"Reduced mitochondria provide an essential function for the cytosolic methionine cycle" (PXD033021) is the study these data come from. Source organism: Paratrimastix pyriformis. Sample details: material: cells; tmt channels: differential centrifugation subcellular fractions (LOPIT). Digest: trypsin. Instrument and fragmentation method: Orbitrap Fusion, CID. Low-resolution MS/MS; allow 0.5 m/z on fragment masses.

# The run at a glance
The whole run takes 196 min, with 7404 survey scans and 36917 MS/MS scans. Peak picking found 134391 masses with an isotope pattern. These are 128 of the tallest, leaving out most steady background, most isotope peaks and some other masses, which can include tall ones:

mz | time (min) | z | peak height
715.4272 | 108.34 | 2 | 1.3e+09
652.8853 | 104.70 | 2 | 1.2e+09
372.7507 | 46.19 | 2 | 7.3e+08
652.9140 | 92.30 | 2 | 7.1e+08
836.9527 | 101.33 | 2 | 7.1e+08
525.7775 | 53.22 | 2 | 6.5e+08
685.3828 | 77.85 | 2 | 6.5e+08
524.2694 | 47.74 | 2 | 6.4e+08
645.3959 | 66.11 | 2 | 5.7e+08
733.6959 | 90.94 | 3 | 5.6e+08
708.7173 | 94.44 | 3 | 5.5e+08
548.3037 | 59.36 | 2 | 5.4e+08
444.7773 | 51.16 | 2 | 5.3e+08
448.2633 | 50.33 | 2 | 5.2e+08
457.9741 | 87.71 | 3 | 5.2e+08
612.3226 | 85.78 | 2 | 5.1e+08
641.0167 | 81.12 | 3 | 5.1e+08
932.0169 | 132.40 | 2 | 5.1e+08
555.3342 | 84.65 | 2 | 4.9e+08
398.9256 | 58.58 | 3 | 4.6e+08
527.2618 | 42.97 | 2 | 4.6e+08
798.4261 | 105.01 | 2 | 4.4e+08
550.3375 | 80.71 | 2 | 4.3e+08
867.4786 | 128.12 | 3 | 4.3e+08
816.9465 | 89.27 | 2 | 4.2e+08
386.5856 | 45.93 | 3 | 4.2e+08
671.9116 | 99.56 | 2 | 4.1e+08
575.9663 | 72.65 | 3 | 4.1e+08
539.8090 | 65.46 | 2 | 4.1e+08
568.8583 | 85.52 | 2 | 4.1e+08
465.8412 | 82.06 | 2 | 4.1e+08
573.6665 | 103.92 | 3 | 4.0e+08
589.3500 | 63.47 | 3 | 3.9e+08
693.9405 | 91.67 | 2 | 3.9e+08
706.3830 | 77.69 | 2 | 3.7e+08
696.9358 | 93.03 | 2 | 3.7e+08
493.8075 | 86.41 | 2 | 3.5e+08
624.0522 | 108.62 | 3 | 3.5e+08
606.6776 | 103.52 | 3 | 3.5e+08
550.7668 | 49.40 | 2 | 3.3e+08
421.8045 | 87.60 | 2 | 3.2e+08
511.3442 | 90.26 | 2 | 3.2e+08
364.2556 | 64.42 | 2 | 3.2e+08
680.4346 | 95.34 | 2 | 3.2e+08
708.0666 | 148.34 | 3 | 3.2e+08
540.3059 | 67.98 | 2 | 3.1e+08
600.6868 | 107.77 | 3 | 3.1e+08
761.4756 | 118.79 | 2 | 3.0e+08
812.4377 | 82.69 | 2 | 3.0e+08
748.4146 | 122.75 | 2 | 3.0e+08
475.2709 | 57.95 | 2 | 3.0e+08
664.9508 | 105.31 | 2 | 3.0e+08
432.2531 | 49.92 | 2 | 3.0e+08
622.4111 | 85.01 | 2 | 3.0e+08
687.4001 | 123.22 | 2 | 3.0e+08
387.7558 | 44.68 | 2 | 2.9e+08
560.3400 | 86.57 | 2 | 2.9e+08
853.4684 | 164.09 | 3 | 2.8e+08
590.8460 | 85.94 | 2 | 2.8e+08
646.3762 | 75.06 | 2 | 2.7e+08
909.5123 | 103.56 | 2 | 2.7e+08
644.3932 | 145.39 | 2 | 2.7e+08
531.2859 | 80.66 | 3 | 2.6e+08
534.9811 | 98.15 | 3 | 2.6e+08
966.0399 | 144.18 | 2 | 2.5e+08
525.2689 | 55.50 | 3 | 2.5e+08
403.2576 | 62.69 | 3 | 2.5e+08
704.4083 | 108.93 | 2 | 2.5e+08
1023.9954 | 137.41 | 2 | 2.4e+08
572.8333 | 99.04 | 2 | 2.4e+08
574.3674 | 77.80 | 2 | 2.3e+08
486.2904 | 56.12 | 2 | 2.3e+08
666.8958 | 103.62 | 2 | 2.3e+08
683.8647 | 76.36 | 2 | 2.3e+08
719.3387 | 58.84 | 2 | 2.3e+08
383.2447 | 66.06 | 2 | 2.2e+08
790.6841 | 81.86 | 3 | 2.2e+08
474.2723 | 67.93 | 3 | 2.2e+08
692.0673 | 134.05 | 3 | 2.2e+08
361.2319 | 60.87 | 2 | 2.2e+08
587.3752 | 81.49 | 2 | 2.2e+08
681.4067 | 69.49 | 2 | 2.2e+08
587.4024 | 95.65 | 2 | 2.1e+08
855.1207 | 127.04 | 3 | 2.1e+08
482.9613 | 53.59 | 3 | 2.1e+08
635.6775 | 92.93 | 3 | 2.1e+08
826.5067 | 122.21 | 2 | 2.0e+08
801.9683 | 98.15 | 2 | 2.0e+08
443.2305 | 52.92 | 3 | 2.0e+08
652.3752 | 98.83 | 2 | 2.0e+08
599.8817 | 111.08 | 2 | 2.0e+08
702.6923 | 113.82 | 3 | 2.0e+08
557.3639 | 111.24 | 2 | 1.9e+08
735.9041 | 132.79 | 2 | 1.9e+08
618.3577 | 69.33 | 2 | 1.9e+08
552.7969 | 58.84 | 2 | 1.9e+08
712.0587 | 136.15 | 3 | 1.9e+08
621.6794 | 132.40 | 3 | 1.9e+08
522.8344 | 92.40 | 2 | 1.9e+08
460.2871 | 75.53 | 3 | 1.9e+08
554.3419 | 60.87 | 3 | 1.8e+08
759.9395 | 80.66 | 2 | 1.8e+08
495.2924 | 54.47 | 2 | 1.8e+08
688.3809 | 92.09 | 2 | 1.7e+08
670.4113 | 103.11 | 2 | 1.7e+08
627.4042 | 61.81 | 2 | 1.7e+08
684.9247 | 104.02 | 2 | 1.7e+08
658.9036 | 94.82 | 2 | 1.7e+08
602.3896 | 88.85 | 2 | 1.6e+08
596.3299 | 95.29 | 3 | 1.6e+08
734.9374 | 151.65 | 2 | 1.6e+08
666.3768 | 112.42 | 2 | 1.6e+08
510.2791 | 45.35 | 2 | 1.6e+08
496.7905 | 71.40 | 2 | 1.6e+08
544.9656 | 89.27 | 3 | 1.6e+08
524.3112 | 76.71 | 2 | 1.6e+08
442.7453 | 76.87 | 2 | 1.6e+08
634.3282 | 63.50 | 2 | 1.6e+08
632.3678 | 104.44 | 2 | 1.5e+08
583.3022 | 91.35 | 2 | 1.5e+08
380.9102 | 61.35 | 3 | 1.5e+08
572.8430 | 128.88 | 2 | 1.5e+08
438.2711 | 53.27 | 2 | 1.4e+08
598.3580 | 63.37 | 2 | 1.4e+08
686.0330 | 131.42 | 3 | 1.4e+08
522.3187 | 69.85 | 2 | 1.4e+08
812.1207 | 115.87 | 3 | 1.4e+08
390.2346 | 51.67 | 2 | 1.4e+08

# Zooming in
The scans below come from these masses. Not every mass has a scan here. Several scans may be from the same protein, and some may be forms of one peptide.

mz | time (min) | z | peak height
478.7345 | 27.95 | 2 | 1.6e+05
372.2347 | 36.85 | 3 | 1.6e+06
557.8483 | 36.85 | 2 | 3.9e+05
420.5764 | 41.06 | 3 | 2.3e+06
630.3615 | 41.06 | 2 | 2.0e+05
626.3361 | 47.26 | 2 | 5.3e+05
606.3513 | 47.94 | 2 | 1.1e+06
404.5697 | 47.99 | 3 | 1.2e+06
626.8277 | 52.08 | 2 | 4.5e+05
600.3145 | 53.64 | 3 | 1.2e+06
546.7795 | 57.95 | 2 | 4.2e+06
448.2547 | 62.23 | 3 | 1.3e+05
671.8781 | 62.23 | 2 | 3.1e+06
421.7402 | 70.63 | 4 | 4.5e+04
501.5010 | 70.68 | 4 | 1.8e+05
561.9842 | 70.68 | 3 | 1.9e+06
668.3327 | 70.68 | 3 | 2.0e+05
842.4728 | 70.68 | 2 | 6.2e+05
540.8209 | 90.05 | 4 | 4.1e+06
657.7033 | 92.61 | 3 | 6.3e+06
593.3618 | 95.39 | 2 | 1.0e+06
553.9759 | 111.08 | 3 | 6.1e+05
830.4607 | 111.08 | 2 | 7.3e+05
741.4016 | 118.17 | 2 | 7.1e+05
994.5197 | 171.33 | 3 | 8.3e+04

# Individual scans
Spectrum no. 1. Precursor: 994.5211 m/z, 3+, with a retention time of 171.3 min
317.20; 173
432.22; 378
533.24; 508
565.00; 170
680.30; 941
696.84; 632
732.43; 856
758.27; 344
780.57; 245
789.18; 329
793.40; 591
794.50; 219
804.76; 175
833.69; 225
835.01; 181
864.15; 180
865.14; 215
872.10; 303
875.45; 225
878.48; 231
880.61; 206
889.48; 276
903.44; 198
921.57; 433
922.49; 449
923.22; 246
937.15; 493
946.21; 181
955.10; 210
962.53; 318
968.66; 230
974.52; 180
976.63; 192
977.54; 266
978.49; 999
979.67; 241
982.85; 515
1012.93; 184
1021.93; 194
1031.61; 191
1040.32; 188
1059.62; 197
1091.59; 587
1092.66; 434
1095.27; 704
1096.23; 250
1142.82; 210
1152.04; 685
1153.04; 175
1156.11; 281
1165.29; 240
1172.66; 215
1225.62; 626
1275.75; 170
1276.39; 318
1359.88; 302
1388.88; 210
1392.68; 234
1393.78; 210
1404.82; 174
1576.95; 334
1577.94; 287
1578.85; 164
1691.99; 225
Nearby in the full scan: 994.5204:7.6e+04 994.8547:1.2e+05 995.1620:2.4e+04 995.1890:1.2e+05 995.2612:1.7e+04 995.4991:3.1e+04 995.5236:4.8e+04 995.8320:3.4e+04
Assignments:
ion	m/z
y3	317.20
y4	432.22
y5	533.24
y6	680.30
y7	793.40
y9	921.57
y10	978.49
y11	1091.59
y20^2	974.52
b10	1392.68
b10^2	696.84
b15^2	889.48
b16^2	946.21
b19^2	1059.62
b20^2	1095.27
b21^2	1152.04
b22^2	1225.62
b23^2	1275.75
y9-18	903.44
b15-18^2	880.61
b16-18^2	937.15
b18-18^2	1021.93
b21-18^2	1142.82
b25-18^2	1359.88
y7 isotope	794.50
y10 isotope	979.67
y11 isotope	1092.66
b10 isotope	1393.78
Likeliest peptide: (+229.16)-ITNSLFEDNEALGGSILGGALFTDAAR
Conf.: 99%
From: Serine/threonine-protein kinase EDR1 (PAPYR_5077, A0ABQ8UIH4)

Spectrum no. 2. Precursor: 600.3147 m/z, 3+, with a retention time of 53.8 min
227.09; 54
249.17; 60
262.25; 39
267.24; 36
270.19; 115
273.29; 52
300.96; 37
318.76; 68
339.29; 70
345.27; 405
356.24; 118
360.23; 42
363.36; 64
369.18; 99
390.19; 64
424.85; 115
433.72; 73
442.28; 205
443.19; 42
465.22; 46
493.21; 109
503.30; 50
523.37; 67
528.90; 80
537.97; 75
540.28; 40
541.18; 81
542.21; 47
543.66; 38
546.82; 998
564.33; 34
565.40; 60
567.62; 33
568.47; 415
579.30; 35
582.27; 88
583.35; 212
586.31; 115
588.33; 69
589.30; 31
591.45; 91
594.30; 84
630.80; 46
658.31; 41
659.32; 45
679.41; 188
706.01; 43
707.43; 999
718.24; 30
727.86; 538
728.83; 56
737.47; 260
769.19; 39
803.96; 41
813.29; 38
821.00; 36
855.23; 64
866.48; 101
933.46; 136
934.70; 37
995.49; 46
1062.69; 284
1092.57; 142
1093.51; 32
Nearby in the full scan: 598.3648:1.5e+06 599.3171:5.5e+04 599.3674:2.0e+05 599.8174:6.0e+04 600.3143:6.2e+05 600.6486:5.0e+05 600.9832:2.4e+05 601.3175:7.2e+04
Assignments:
ion	m/z
y2	262.25
y3	390.19
y4	503.30
y6	737.47
y6^2	369.18
y7	866.48
y7^2	433.72
y8	995.49
y9	1092.57
y9^2	546.82
y11^2	630.80
y13^2	727.86
b1	345.27
b2	442.28
b3^2	270.19
b5	707.43
b7	933.46
b8	1062.69
y5-17	583.35
y7-18^2	424.85
b9-18^2	591.45
y10^2 or y5-18	582.27
y12^2 or a5	679.41
p-18^3	594.30
b2 isotope	443.19
y9 isotope	1093.51
Likeliest peptide: (+229.16)-DPPPAPEEHPLQSR
Conf.: 99%
From: Ectonucleoside triphosphate diphosphohydrolase 1 (PAPYR_5745, A0ABQ8UH14)

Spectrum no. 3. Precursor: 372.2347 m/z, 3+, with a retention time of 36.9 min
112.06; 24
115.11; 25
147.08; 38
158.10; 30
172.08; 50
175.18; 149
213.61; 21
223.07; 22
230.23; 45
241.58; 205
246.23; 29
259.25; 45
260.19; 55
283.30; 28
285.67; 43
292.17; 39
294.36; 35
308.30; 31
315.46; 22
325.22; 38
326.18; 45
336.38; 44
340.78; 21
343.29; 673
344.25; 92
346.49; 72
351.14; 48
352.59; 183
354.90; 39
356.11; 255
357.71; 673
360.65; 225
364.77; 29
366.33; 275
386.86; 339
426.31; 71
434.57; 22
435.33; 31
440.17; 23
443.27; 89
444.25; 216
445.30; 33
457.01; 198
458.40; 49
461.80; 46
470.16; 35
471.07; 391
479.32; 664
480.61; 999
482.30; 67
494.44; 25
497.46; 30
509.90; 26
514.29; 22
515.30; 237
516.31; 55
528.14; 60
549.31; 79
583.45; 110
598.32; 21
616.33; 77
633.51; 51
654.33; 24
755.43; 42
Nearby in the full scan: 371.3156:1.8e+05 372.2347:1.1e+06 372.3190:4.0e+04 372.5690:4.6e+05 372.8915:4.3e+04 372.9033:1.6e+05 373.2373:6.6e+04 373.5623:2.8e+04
Assignments:
ion	m/z
y1	175.18
y2	246.23
b2	444.25
b3	515.30
b4	616.33
b6^2	435.33
b7^2	471.07
y1-17	158.10
y3-18	325.22
y3-17	326.18
b1 or y3	343.29
y7^2 or b5^2	386.86
p-18^3	366.33
b2 isotope	445.30
b3 isotope	516.31
Likeliest peptide: (+229.16)-LTATRPAR
Conf.: 99%
From: 60S ribosomal protein L36 (PAPYR_3021, A0ABQ8UQQ6)

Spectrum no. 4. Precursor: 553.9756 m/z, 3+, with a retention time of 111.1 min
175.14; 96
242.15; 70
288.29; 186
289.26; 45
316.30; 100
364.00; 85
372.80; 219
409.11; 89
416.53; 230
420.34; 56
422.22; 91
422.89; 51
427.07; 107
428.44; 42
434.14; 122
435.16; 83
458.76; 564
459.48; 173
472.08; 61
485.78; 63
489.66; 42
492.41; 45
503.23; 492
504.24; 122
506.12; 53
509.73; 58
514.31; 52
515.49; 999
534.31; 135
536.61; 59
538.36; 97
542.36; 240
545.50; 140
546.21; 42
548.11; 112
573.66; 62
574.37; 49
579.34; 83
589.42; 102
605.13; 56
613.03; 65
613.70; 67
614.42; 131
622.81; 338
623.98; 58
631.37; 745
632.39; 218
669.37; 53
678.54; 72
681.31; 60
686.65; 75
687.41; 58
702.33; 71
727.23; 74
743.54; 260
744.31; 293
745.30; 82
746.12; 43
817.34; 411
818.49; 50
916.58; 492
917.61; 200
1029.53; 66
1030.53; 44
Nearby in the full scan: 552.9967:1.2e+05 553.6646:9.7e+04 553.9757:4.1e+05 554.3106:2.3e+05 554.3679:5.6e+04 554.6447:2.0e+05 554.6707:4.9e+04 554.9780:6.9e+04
Assignments:
ion	m/z
y1	175.14
y2	288.29
y3	416.53
y4	503.23
y5	631.37
y5^2	316.30
y6	744.31
y6^2	372.80
y7^2	422.22
y9^2	536.61
b3	589.42
b4	702.33
b5	817.34
b6	916.58
b6^2	458.76
b7	1029.53
b7^2	515.49
b8^2	579.34
b9^2	622.81
b11^2	743.54
y6-18^2	364.00
p-18^3	548.11
y4 isotope	504.24
y5 isotope	632.39
y6 isotope	745.30
b5 isotope	818.49
b6 isotope	917.61
b7 isotope	1030.53
Likeliest peptide: (+229.16)-ETELDVLQSQLR
Conf.: 99%
From: Serine/arginine repetitive matrix protein 2 (PAPYR_6153, A0ABQ8UJS0)

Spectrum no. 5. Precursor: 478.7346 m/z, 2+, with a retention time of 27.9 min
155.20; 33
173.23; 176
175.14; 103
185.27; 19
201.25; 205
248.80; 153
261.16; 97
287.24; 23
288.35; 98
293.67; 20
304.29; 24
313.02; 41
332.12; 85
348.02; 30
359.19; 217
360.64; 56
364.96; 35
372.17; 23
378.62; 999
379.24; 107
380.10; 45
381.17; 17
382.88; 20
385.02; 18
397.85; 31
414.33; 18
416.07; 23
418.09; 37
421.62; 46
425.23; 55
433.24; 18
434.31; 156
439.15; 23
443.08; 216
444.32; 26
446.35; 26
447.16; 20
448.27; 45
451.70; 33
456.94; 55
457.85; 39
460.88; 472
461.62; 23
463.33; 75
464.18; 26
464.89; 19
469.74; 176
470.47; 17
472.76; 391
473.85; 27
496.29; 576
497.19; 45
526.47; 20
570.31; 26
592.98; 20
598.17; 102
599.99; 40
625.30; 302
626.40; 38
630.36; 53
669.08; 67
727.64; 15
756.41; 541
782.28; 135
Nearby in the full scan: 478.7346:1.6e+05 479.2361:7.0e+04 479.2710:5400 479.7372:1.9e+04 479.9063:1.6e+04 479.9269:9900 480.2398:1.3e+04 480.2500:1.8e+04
Assignments:
ion	m/z
y1	175.14
y2	288.35
y3	359.19
y4	496.29
y4^2	248.80
y5	625.30
y6	756.41
y6^2	378.62
b2	201.25
b3	332.12
b5	598.17
b7	782.28
y7-18^2	434.31
b4-18 or y7^2	443.08
p-18^2	469.74
y4 isotope	497.19
y5 isotope	626.40
Likeliest peptide: AEMEHALR
Conf.: 99%
From: 60S ribosomal protein L36 (PAPYR_3021, A0ABQ8UQQ6)

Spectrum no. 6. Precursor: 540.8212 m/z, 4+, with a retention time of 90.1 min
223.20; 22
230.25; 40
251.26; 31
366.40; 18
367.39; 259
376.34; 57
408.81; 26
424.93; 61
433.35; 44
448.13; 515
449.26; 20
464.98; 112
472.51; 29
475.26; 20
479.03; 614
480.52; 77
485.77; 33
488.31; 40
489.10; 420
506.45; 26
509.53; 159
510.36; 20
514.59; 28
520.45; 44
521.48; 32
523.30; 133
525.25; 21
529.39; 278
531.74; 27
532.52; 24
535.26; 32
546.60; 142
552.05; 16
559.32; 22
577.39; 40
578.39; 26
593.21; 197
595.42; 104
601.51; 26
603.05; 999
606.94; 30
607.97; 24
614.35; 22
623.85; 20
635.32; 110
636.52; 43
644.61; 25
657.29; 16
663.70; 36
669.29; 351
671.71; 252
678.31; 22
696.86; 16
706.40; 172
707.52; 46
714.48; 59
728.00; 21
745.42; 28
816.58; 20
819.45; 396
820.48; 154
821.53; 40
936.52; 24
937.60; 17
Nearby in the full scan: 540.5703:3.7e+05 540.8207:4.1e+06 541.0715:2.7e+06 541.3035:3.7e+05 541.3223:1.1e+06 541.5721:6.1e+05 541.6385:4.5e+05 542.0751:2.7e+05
Assignments:
ion	m/z
y1	376.34
y2^2	367.39
y4^2	489.10
y6^2	603.05
y7^2	671.71
y7^3	448.13
y8^2	728.00
y9^3	509.53
b2	506.45
b3	635.32
b4	706.40
b5	819.45
b6^2	479.03
b7^2	535.26
b8^2	593.21
b10^2	714.48
b2-18	488.31
y5^2 or y10-18^3	546.60
b4 isotope	707.52
b5 isotope	820.48
Likeliest peptide: (+229.16)-LYEALHIDQDK(+229.16)K(+229.16)
Conf.: 99%
From: Serine/arginine repetitive matrix protein 2 (PAPYR_6153, A0ABQ8UJS0)

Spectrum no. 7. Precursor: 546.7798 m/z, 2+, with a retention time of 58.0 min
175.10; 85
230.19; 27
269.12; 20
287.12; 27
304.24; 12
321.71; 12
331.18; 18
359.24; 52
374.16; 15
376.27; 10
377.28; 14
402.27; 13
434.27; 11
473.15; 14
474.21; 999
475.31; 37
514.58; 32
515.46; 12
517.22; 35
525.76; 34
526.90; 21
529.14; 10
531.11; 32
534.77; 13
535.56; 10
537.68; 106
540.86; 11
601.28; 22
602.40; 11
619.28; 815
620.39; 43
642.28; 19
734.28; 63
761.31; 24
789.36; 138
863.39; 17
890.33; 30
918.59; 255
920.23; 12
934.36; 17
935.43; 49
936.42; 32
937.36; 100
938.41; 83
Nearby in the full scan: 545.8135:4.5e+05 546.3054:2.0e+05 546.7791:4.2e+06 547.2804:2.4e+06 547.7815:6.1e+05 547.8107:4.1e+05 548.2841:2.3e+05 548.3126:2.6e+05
Assignments:
ion	m/z
y1	175.10
y5	619.28
y6	734.28
b1	359.24
b2	474.21
b4	642.28
b5	789.36
b6	918.59
y2-17	287.12
y5-18	601.28
a3	517.22
a5	761.31
a6	890.33
p-18^2	537.68
b2 isotope	475.31
y5-18 isotope	602.40
y5 isotope	620.39
Likeliest peptide: (+229.16)-EDAPFER
Conf.: 75%
From: Serine/arginine repetitive matrix protein 2 (PAPYR_6153, A0ABQ8UJS0), if the peptide is right

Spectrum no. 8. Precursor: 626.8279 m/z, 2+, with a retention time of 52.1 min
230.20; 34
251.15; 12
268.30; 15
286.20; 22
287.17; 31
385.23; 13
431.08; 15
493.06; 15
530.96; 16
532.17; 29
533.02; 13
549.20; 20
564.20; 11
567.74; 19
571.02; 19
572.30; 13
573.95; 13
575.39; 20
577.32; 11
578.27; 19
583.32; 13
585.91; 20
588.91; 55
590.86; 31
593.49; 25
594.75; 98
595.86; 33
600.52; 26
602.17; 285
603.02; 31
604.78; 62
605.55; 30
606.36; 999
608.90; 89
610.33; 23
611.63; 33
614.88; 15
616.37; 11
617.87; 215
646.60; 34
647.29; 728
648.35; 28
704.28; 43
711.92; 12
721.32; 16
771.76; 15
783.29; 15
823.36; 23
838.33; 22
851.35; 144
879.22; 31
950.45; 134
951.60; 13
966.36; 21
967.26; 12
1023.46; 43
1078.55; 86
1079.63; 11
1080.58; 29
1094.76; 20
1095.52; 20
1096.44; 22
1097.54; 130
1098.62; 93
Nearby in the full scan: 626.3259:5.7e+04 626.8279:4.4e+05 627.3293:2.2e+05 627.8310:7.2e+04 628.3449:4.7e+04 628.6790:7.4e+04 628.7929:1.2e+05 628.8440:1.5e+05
Assignments:
ion	m/z
y5	606.36
y9	966.36
b1	287.17
b5	647.29
b7	851.35
b8	950.45
b9	1078.55
y2-17	286.20
a7	823.36
p-18^2	617.87
b5 isotope	648.35
b8 isotope	951.60
y9 isotope	967.26
b9 isotope	1079.63
Likeliest peptide: (+229.16)-GSGTN(+0.98)GFVQR
Conf.: 99%
From: Serine/arginine repetitive matrix protein 2 (PAPYR_6153, A0ABQ8UJS0)

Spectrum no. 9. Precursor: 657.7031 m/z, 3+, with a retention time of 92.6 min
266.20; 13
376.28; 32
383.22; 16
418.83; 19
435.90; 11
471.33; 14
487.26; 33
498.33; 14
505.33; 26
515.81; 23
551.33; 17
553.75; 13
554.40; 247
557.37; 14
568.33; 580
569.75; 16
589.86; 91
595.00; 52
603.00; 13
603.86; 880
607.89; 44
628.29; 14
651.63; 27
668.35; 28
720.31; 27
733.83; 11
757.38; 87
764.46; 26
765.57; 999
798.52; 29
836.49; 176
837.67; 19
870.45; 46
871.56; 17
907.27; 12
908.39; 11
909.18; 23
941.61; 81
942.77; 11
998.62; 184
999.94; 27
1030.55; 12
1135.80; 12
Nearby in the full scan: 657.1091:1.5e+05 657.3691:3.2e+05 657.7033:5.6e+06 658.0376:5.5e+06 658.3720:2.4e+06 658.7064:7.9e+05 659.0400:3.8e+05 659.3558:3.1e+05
Assignments:
ion	m/z
y1	376.28
y2	505.33
y3	668.35
y4	765.57
y5	836.49
y7	1030.55
y7^2	515.81
y9^2	607.89
b3	557.37
b6	870.45
b7	941.61
b8	998.62
b9^2	568.33
b10^2	603.86
b10-18^2	595.00
b5 or y12^2	757.38
y5 isotope	837.67
b6 isotope	871.56
b7 isotope	942.77
Likeliest peptide: (+229.16)-EVVAEIAGHAPYEK(+229.16)
Conf.: 99%
From: 60S ribosomal protein L36 (PAPYR_3021, A0ABQ8UQQ6)

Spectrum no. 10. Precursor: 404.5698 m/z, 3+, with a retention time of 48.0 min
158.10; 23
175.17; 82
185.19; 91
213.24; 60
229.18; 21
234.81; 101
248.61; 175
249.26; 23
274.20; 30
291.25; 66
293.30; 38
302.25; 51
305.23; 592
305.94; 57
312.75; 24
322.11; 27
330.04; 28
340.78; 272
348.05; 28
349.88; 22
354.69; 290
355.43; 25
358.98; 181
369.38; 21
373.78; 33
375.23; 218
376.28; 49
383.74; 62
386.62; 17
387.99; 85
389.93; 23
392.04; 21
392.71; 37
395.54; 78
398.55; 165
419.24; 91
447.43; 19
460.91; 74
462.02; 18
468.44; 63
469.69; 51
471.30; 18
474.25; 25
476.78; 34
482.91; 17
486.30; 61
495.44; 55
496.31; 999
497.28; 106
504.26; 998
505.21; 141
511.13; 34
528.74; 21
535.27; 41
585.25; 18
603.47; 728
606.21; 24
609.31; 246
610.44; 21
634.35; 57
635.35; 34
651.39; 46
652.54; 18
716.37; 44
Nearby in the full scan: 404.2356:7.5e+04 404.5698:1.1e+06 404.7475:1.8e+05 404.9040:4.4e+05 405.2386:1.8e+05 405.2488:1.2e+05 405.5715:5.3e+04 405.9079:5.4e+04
Assignments:
ion	m/z
y1	175.17
y2	274.20
y3	375.23
y4	504.26
y5	603.47
y5^2	302.25
y6	716.37
y6^2	358.98
b2	496.31
b2^2	248.61
b3	609.31
b3^2	305.23
b4^2	354.69
b5^2	419.24
y1-17	158.10
p-18^3	398.55
y3 isotope	376.28
b2 isotope	497.28
y4 isotope	505.21
b3 isotope	610.44
Likeliest peptide: (+229.16)-EHLVETVR
Conf.: 99%
From: Cap-specific mRNA (nucleoside-2'-O-)-methyltransferase 1 (PAPYR_288, A0ABQ8UWT4)

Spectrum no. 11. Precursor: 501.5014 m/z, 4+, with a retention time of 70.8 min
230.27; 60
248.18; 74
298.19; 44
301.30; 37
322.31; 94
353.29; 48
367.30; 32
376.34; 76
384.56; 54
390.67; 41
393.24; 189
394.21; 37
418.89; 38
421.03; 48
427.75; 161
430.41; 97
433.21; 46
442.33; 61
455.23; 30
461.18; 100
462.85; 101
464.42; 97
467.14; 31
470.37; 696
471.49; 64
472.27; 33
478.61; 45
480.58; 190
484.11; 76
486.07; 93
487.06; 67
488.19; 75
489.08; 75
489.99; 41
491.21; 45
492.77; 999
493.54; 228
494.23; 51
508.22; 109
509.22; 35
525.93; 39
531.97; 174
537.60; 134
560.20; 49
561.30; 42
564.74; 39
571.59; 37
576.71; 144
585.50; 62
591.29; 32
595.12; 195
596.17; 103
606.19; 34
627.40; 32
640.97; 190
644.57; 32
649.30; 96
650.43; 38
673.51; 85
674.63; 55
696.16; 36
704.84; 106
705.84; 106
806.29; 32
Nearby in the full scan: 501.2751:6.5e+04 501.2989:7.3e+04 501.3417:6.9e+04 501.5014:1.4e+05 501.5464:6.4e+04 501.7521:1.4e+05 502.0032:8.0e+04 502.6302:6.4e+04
Assignments:
ion	m/z
y2	322.31
y3	393.24
y4	508.22
y5	595.12
y11^2	705.84
b1	367.30
b5^2	430.41
b7^2	576.71
b8^2	640.97
b9^2	704.84
b9^3	470.37
y3 isotope	394.21
y4 isotope	509.22
Likeliest peptide: (+229.16)-HILEHYEEQSDAFR
Conf.: 99%
From: Uncharacterized protein (PAPYR_4295, A0ABQ8UMQ1)

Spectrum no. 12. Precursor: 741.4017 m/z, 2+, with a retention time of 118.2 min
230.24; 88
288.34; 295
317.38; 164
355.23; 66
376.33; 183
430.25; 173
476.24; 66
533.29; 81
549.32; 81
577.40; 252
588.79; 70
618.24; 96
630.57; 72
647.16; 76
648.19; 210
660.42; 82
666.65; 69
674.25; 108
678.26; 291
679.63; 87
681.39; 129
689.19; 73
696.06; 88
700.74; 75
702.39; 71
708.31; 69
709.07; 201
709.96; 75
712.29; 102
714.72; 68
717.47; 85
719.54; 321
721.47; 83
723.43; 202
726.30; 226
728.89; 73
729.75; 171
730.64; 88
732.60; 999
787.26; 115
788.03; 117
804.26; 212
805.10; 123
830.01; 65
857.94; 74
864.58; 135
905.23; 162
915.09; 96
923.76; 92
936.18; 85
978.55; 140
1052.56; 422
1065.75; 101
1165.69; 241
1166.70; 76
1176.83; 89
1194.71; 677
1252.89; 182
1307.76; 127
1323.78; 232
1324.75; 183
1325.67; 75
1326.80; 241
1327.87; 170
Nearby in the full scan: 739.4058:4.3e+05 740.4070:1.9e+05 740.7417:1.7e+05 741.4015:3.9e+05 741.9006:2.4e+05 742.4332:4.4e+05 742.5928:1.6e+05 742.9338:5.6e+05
Assignments:
ion	m/z
y2	288.34
y5	618.24
y6	804.26
y8	1052.56
y9	1165.69
b1	317.38
b2	430.25
b3	577.40
b4	678.26
b5	864.58
b6	978.55
b7	1065.75
b8	1194.71
b9	1307.76
b4-18	660.42
a3	549.32
p-18^2	732.60
y6 isotope	805.10
Likeliest peptide: (+229.16)-SLFTWNSELR
Conf.: 99%
From: Ectonucleoside triphosphate diphosphohydrolase 1 (PAPYR_5745, A0ABQ8UH14)

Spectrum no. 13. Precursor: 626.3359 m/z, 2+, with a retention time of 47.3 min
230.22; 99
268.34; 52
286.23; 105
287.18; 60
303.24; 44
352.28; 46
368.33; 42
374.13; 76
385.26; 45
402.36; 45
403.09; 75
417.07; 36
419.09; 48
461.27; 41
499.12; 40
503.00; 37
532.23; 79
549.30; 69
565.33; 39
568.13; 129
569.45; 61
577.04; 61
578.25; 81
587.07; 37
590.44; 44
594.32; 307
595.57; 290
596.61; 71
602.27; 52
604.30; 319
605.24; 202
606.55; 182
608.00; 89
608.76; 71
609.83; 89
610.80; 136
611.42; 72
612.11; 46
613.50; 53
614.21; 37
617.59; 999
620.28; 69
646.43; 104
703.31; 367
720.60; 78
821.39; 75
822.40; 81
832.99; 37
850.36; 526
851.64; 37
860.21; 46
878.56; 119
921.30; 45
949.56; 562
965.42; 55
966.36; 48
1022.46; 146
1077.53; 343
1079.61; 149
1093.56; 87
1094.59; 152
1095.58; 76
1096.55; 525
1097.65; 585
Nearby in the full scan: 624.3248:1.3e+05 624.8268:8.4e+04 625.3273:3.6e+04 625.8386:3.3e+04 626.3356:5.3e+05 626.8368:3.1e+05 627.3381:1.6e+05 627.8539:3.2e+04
Assignments:
ion	m/z
y2	303.24
y3	402.36
y4	549.30
y5	606.55
y6	720.60
y7	821.39
y8	878.56
y9	965.42
b2	374.13
b5	646.43
b6	703.31
b7	850.36
b8	949.56
b9	1077.53
y2-17	286.23
y3-17	385.26
a7	822.40
p-18^2	617.59
Likeliest peptide: (+229.16)-GSGTNGFVQR
Conf.: 99%
From: Serine/arginine repetitive matrix protein 2 (PAPYR_6153, A0ABQ8UJS0)

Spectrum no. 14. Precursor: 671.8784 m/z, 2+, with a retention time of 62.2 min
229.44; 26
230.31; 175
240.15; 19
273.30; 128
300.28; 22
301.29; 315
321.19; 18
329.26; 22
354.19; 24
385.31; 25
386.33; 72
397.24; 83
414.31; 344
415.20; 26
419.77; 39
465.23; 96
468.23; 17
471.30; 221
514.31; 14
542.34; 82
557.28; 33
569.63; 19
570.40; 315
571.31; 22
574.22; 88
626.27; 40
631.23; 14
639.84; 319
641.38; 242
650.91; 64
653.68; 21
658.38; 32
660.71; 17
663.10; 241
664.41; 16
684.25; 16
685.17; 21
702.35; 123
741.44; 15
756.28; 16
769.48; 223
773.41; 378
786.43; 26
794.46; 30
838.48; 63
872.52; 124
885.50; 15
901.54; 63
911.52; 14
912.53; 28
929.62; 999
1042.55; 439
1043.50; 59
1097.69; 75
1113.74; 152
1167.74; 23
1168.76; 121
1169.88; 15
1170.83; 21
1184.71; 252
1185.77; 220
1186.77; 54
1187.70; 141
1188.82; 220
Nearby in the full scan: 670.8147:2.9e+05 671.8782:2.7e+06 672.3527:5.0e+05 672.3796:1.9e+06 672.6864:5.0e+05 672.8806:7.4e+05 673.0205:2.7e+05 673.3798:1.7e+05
Assignments:
ion	m/z
y5	574.22
y6	702.35
y7	773.41
y8	872.52
y9^2	465.23
y10	1042.55
b1	301.29
b3	471.30
b4	570.40
b5	641.38
b6	769.48
b9	1097.69
b10	1168.76
y3-17	300.28
y5-17	557.28
a1	273.30
a2	386.33
a4	542.34
a7	901.54
y4-17 or b2-17	397.24
y4 or b2	414.31
y9 or b7	929.62
p-18^2	663.10
b4 isotope	571.31
y10 isotope	1043.50
b10 isotope	1169.88
Likeliest peptide: (+229.16)-ALGVAQC(+57.02)PAAR
Conf.: 99%
From: Ectonucleoside triphosphate diphosphohydrolase 1 (PAPYR_5745, A0ABQ8UH14)

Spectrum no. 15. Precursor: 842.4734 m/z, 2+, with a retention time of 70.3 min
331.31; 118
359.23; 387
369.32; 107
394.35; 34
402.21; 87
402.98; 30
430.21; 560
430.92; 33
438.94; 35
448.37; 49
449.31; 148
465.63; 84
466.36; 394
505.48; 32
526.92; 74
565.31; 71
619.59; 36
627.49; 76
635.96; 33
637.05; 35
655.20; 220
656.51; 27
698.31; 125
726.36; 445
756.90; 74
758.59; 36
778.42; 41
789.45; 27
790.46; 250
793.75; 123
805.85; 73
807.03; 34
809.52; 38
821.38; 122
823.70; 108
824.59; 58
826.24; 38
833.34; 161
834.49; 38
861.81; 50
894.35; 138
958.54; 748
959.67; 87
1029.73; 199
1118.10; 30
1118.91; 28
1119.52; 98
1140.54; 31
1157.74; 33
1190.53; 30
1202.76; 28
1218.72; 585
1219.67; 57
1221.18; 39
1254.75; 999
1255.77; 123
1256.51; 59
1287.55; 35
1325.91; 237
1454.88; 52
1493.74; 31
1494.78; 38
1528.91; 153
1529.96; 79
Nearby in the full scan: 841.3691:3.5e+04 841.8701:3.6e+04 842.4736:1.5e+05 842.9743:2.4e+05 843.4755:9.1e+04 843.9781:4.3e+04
Assignments:
ion	m/z
y3	369.32
y4	466.36
y5	565.31
y7	790.46
y9	958.54
y10	1029.73
y11	1157.74
y12	1254.75
y13	1325.91
b1	359.23
b2	430.21
b4	655.20
b5	726.36
b6	823.70
b7	894.35
b9	1119.52
b10	1218.72
y4-18	448.37
y4-17	449.31
y11-17	1140.54
a1	331.31
a2	402.21
a4	627.49
a5	698.31
p-18^2	833.34
b6 isotope	824.59
y9 isotope	959.67
b10 isotope	1219.67
y12 isotope	1255.77
Likeliest peptide: (+229.16)-EAPQAPAPQVPPPR
Conf.: 99%
From: Sm protein F (PAPYR_9270, A0ABQ8U8R7)

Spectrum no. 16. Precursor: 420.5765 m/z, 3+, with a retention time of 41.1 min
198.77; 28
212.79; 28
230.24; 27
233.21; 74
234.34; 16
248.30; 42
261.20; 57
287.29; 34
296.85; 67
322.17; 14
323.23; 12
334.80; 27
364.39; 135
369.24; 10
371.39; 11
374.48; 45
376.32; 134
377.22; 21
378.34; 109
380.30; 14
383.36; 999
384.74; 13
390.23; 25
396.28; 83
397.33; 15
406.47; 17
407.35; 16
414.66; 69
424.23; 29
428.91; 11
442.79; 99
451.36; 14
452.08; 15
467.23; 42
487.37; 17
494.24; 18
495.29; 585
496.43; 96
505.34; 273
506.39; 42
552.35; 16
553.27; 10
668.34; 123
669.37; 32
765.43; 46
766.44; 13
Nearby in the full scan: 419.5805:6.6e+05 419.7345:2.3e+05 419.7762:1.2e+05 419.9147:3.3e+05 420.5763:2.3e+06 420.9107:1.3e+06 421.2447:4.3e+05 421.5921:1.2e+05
Against scan 9, the neutral mass is about 711.38 Da lighter. Shared peaks include scan 9's y1, y2, y3 and y4. Moved by the same mass, divided by the ion's charge: that scan's b8 to 287.29 (b1 here), b9^2 to 212.79 (b2^2 here), b10^2 to 248.30 (b3^2 here).
Assignments:
ion	m/z
y1	376.32
y2	505.34
y3	668.34
y3^2	334.80
y4	765.43
y4^2	383.36
b1	287.29
b2	424.23
b2^2	212.79
b3	495.29
b3^2	248.30
b4^2	296.85
b5^2	378.34
b6^2	442.79
a2	396.28
a3	467.23
y1 isotope	377.22
b3 isotope	496.43
y2 isotope	506.39
y3 isotope	669.37
y4 isotope	766.44
Likeliest peptide: (+229.16)-GHAPYEK(+229.16)
Conf.: 99%
From: 60S ribosomal protein L36 (PAPYR_3021, A0ABQ8UQQ6)

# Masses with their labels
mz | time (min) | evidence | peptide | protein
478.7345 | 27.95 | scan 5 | AEMEHALR | 60S ribosomal protein L36 (A0ABQ8UQQ6)
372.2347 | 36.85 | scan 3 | (+229.16)-LTATRPAR | 60S ribosomal protein L36 (A0ABQ8UQQ6)
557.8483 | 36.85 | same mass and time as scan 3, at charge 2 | (+229.16)-LTATRPAR | 60S ribosomal protein L36 (A0ABQ8UQQ6)
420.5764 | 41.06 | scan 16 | (+229.16)-GHAPYEK(+229.16) | 60S ribosomal protein L36 (A0ABQ8UQQ6)
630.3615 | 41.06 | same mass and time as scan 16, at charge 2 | (+229.16)-GHAPYEK(+229.16) | 60S ribosomal protein L36 (A0ABQ8UQQ6)
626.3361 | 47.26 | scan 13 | (+229.16)-GSGTNGFVQR | Serine/arginine repetitive matrix protein 2 (A0ABQ8UJS0)
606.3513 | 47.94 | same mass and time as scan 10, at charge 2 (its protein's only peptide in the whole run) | (+229.16)-EHLVETVR | Cap-specific mRNA (nucleoside-2'-O-)-methyltransferase 1 (A0ABQ8UWT4) (rests on one peptide)
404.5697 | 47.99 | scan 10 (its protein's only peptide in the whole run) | (+229.16)-EHLVETVR | Cap-specific mRNA (nucleoside-2'-O-)-methyltransferase 1 (A0ABQ8UWT4) (rests on one peptide)
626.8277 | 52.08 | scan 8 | (+229.16)-GSGTN(+0.98)GFVQR | Serine/arginine repetitive matrix protein 2 (A0ABQ8UJS0)
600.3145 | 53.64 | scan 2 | (+229.16)-DPPPAPEEHPLQSR | Ectonucleoside triphosphate diphosphohydrolase 1 (A0ABQ8UH14)
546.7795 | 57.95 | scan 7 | (+229.16)-EDAPFER (uncertain) | Serine/arginine repetitive matrix protein 2 (A0ABQ8UJS0), if the peptide is right
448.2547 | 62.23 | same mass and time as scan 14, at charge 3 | (+229.16)-ALGVAQC(+57.02)PAAR | Ectonucleoside triphosphate diphosphohydrolase 1 (A0ABQ8UH14)
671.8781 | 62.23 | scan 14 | (+229.16)-ALGVAQC(+57.02)PAAR | Ectonucleoside triphosphate diphosphohydrolase 1 (A0ABQ8UH14)
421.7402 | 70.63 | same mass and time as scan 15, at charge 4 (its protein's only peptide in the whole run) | (+229.16)-EAPQAPAPQVPPPR | Sm protein F (A0ABQ8U8R7) (rests on one peptide)
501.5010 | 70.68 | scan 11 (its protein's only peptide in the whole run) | (+229.16)-HILEHYEEQSDAFR | Uncharacterized protein (A0ABQ8UMQ1) (rests on one peptide)
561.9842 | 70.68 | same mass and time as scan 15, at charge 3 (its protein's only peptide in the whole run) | (+229.16)-EAPQAPAPQVPPPR | Sm protein F (A0ABQ8U8R7) (rests on one peptide)
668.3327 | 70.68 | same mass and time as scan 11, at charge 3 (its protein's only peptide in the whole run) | (+229.16)-HILEHYEEQSDAFR | Uncharacterized protein (A0ABQ8UMQ1) (rests on one peptide)
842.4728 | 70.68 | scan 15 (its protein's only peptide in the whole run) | (+229.16)-EAPQAPAPQVPPPR | Sm protein F (A0ABQ8U8R7) (rests on one peptide)
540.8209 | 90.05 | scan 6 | (+229.16)-LYEALHIDQDK(+229.16)K(+229.16) | Serine/arginine repetitive matrix protein 2 (A0ABQ8UJS0)
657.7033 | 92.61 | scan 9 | (+229.16)-EVVAEIAGHAPYEK(+229.16) | 60S ribosomal protein L36 (A0ABQ8UQQ6)
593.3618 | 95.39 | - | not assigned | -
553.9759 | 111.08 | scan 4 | (+229.16)-ETELDVLQSQLR | Serine/arginine repetitive matrix protein 2 (A0ABQ8UJS0)
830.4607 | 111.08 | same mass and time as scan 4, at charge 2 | (+229.16)-ETELDVLQSQLR | Serine/arginine repetitive matrix protein 2 (A0ABQ8UJS0)
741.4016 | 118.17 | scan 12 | (+229.16)-SLFTWNSELR | Ectonucleoside triphosphate diphosphohydrolase 1 (A0ABQ8UH14)
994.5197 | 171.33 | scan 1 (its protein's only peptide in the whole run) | (+229.16)-ITNSLFEDNEALGGSILGGALFTDAAR | Serine/threonine-protein kinase EDR1 (A0ABQ8UIH4) (rests on one peptide)

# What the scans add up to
- Scans 2, 12 and 14: 3 peptides of Ectonucleoside triphosphate diphosphohydrolase 1 (PAPYR_5745, A0ABQ8UH14). These scans cover residues 54-63 and 290-314 of its 572 residues.
- Scans 3, 5, 9 and 16: 4 peptides of 60S ribosomal protein L36 (PAPYR_3021, A0ABQ8UQQ6). These scans cover residues 13-20, 34-47 and 80-87 of its 100 residues.
- Scans 4, 6, 8 and 13: 3 peptides of Serine/arginine repetitive matrix protein 2 (PAPYR_6153, A0ABQ8UJS0). These scans cover residues 13-22, 39-50 and 125-136 of its 335 residues. Scan 7 may belong here too.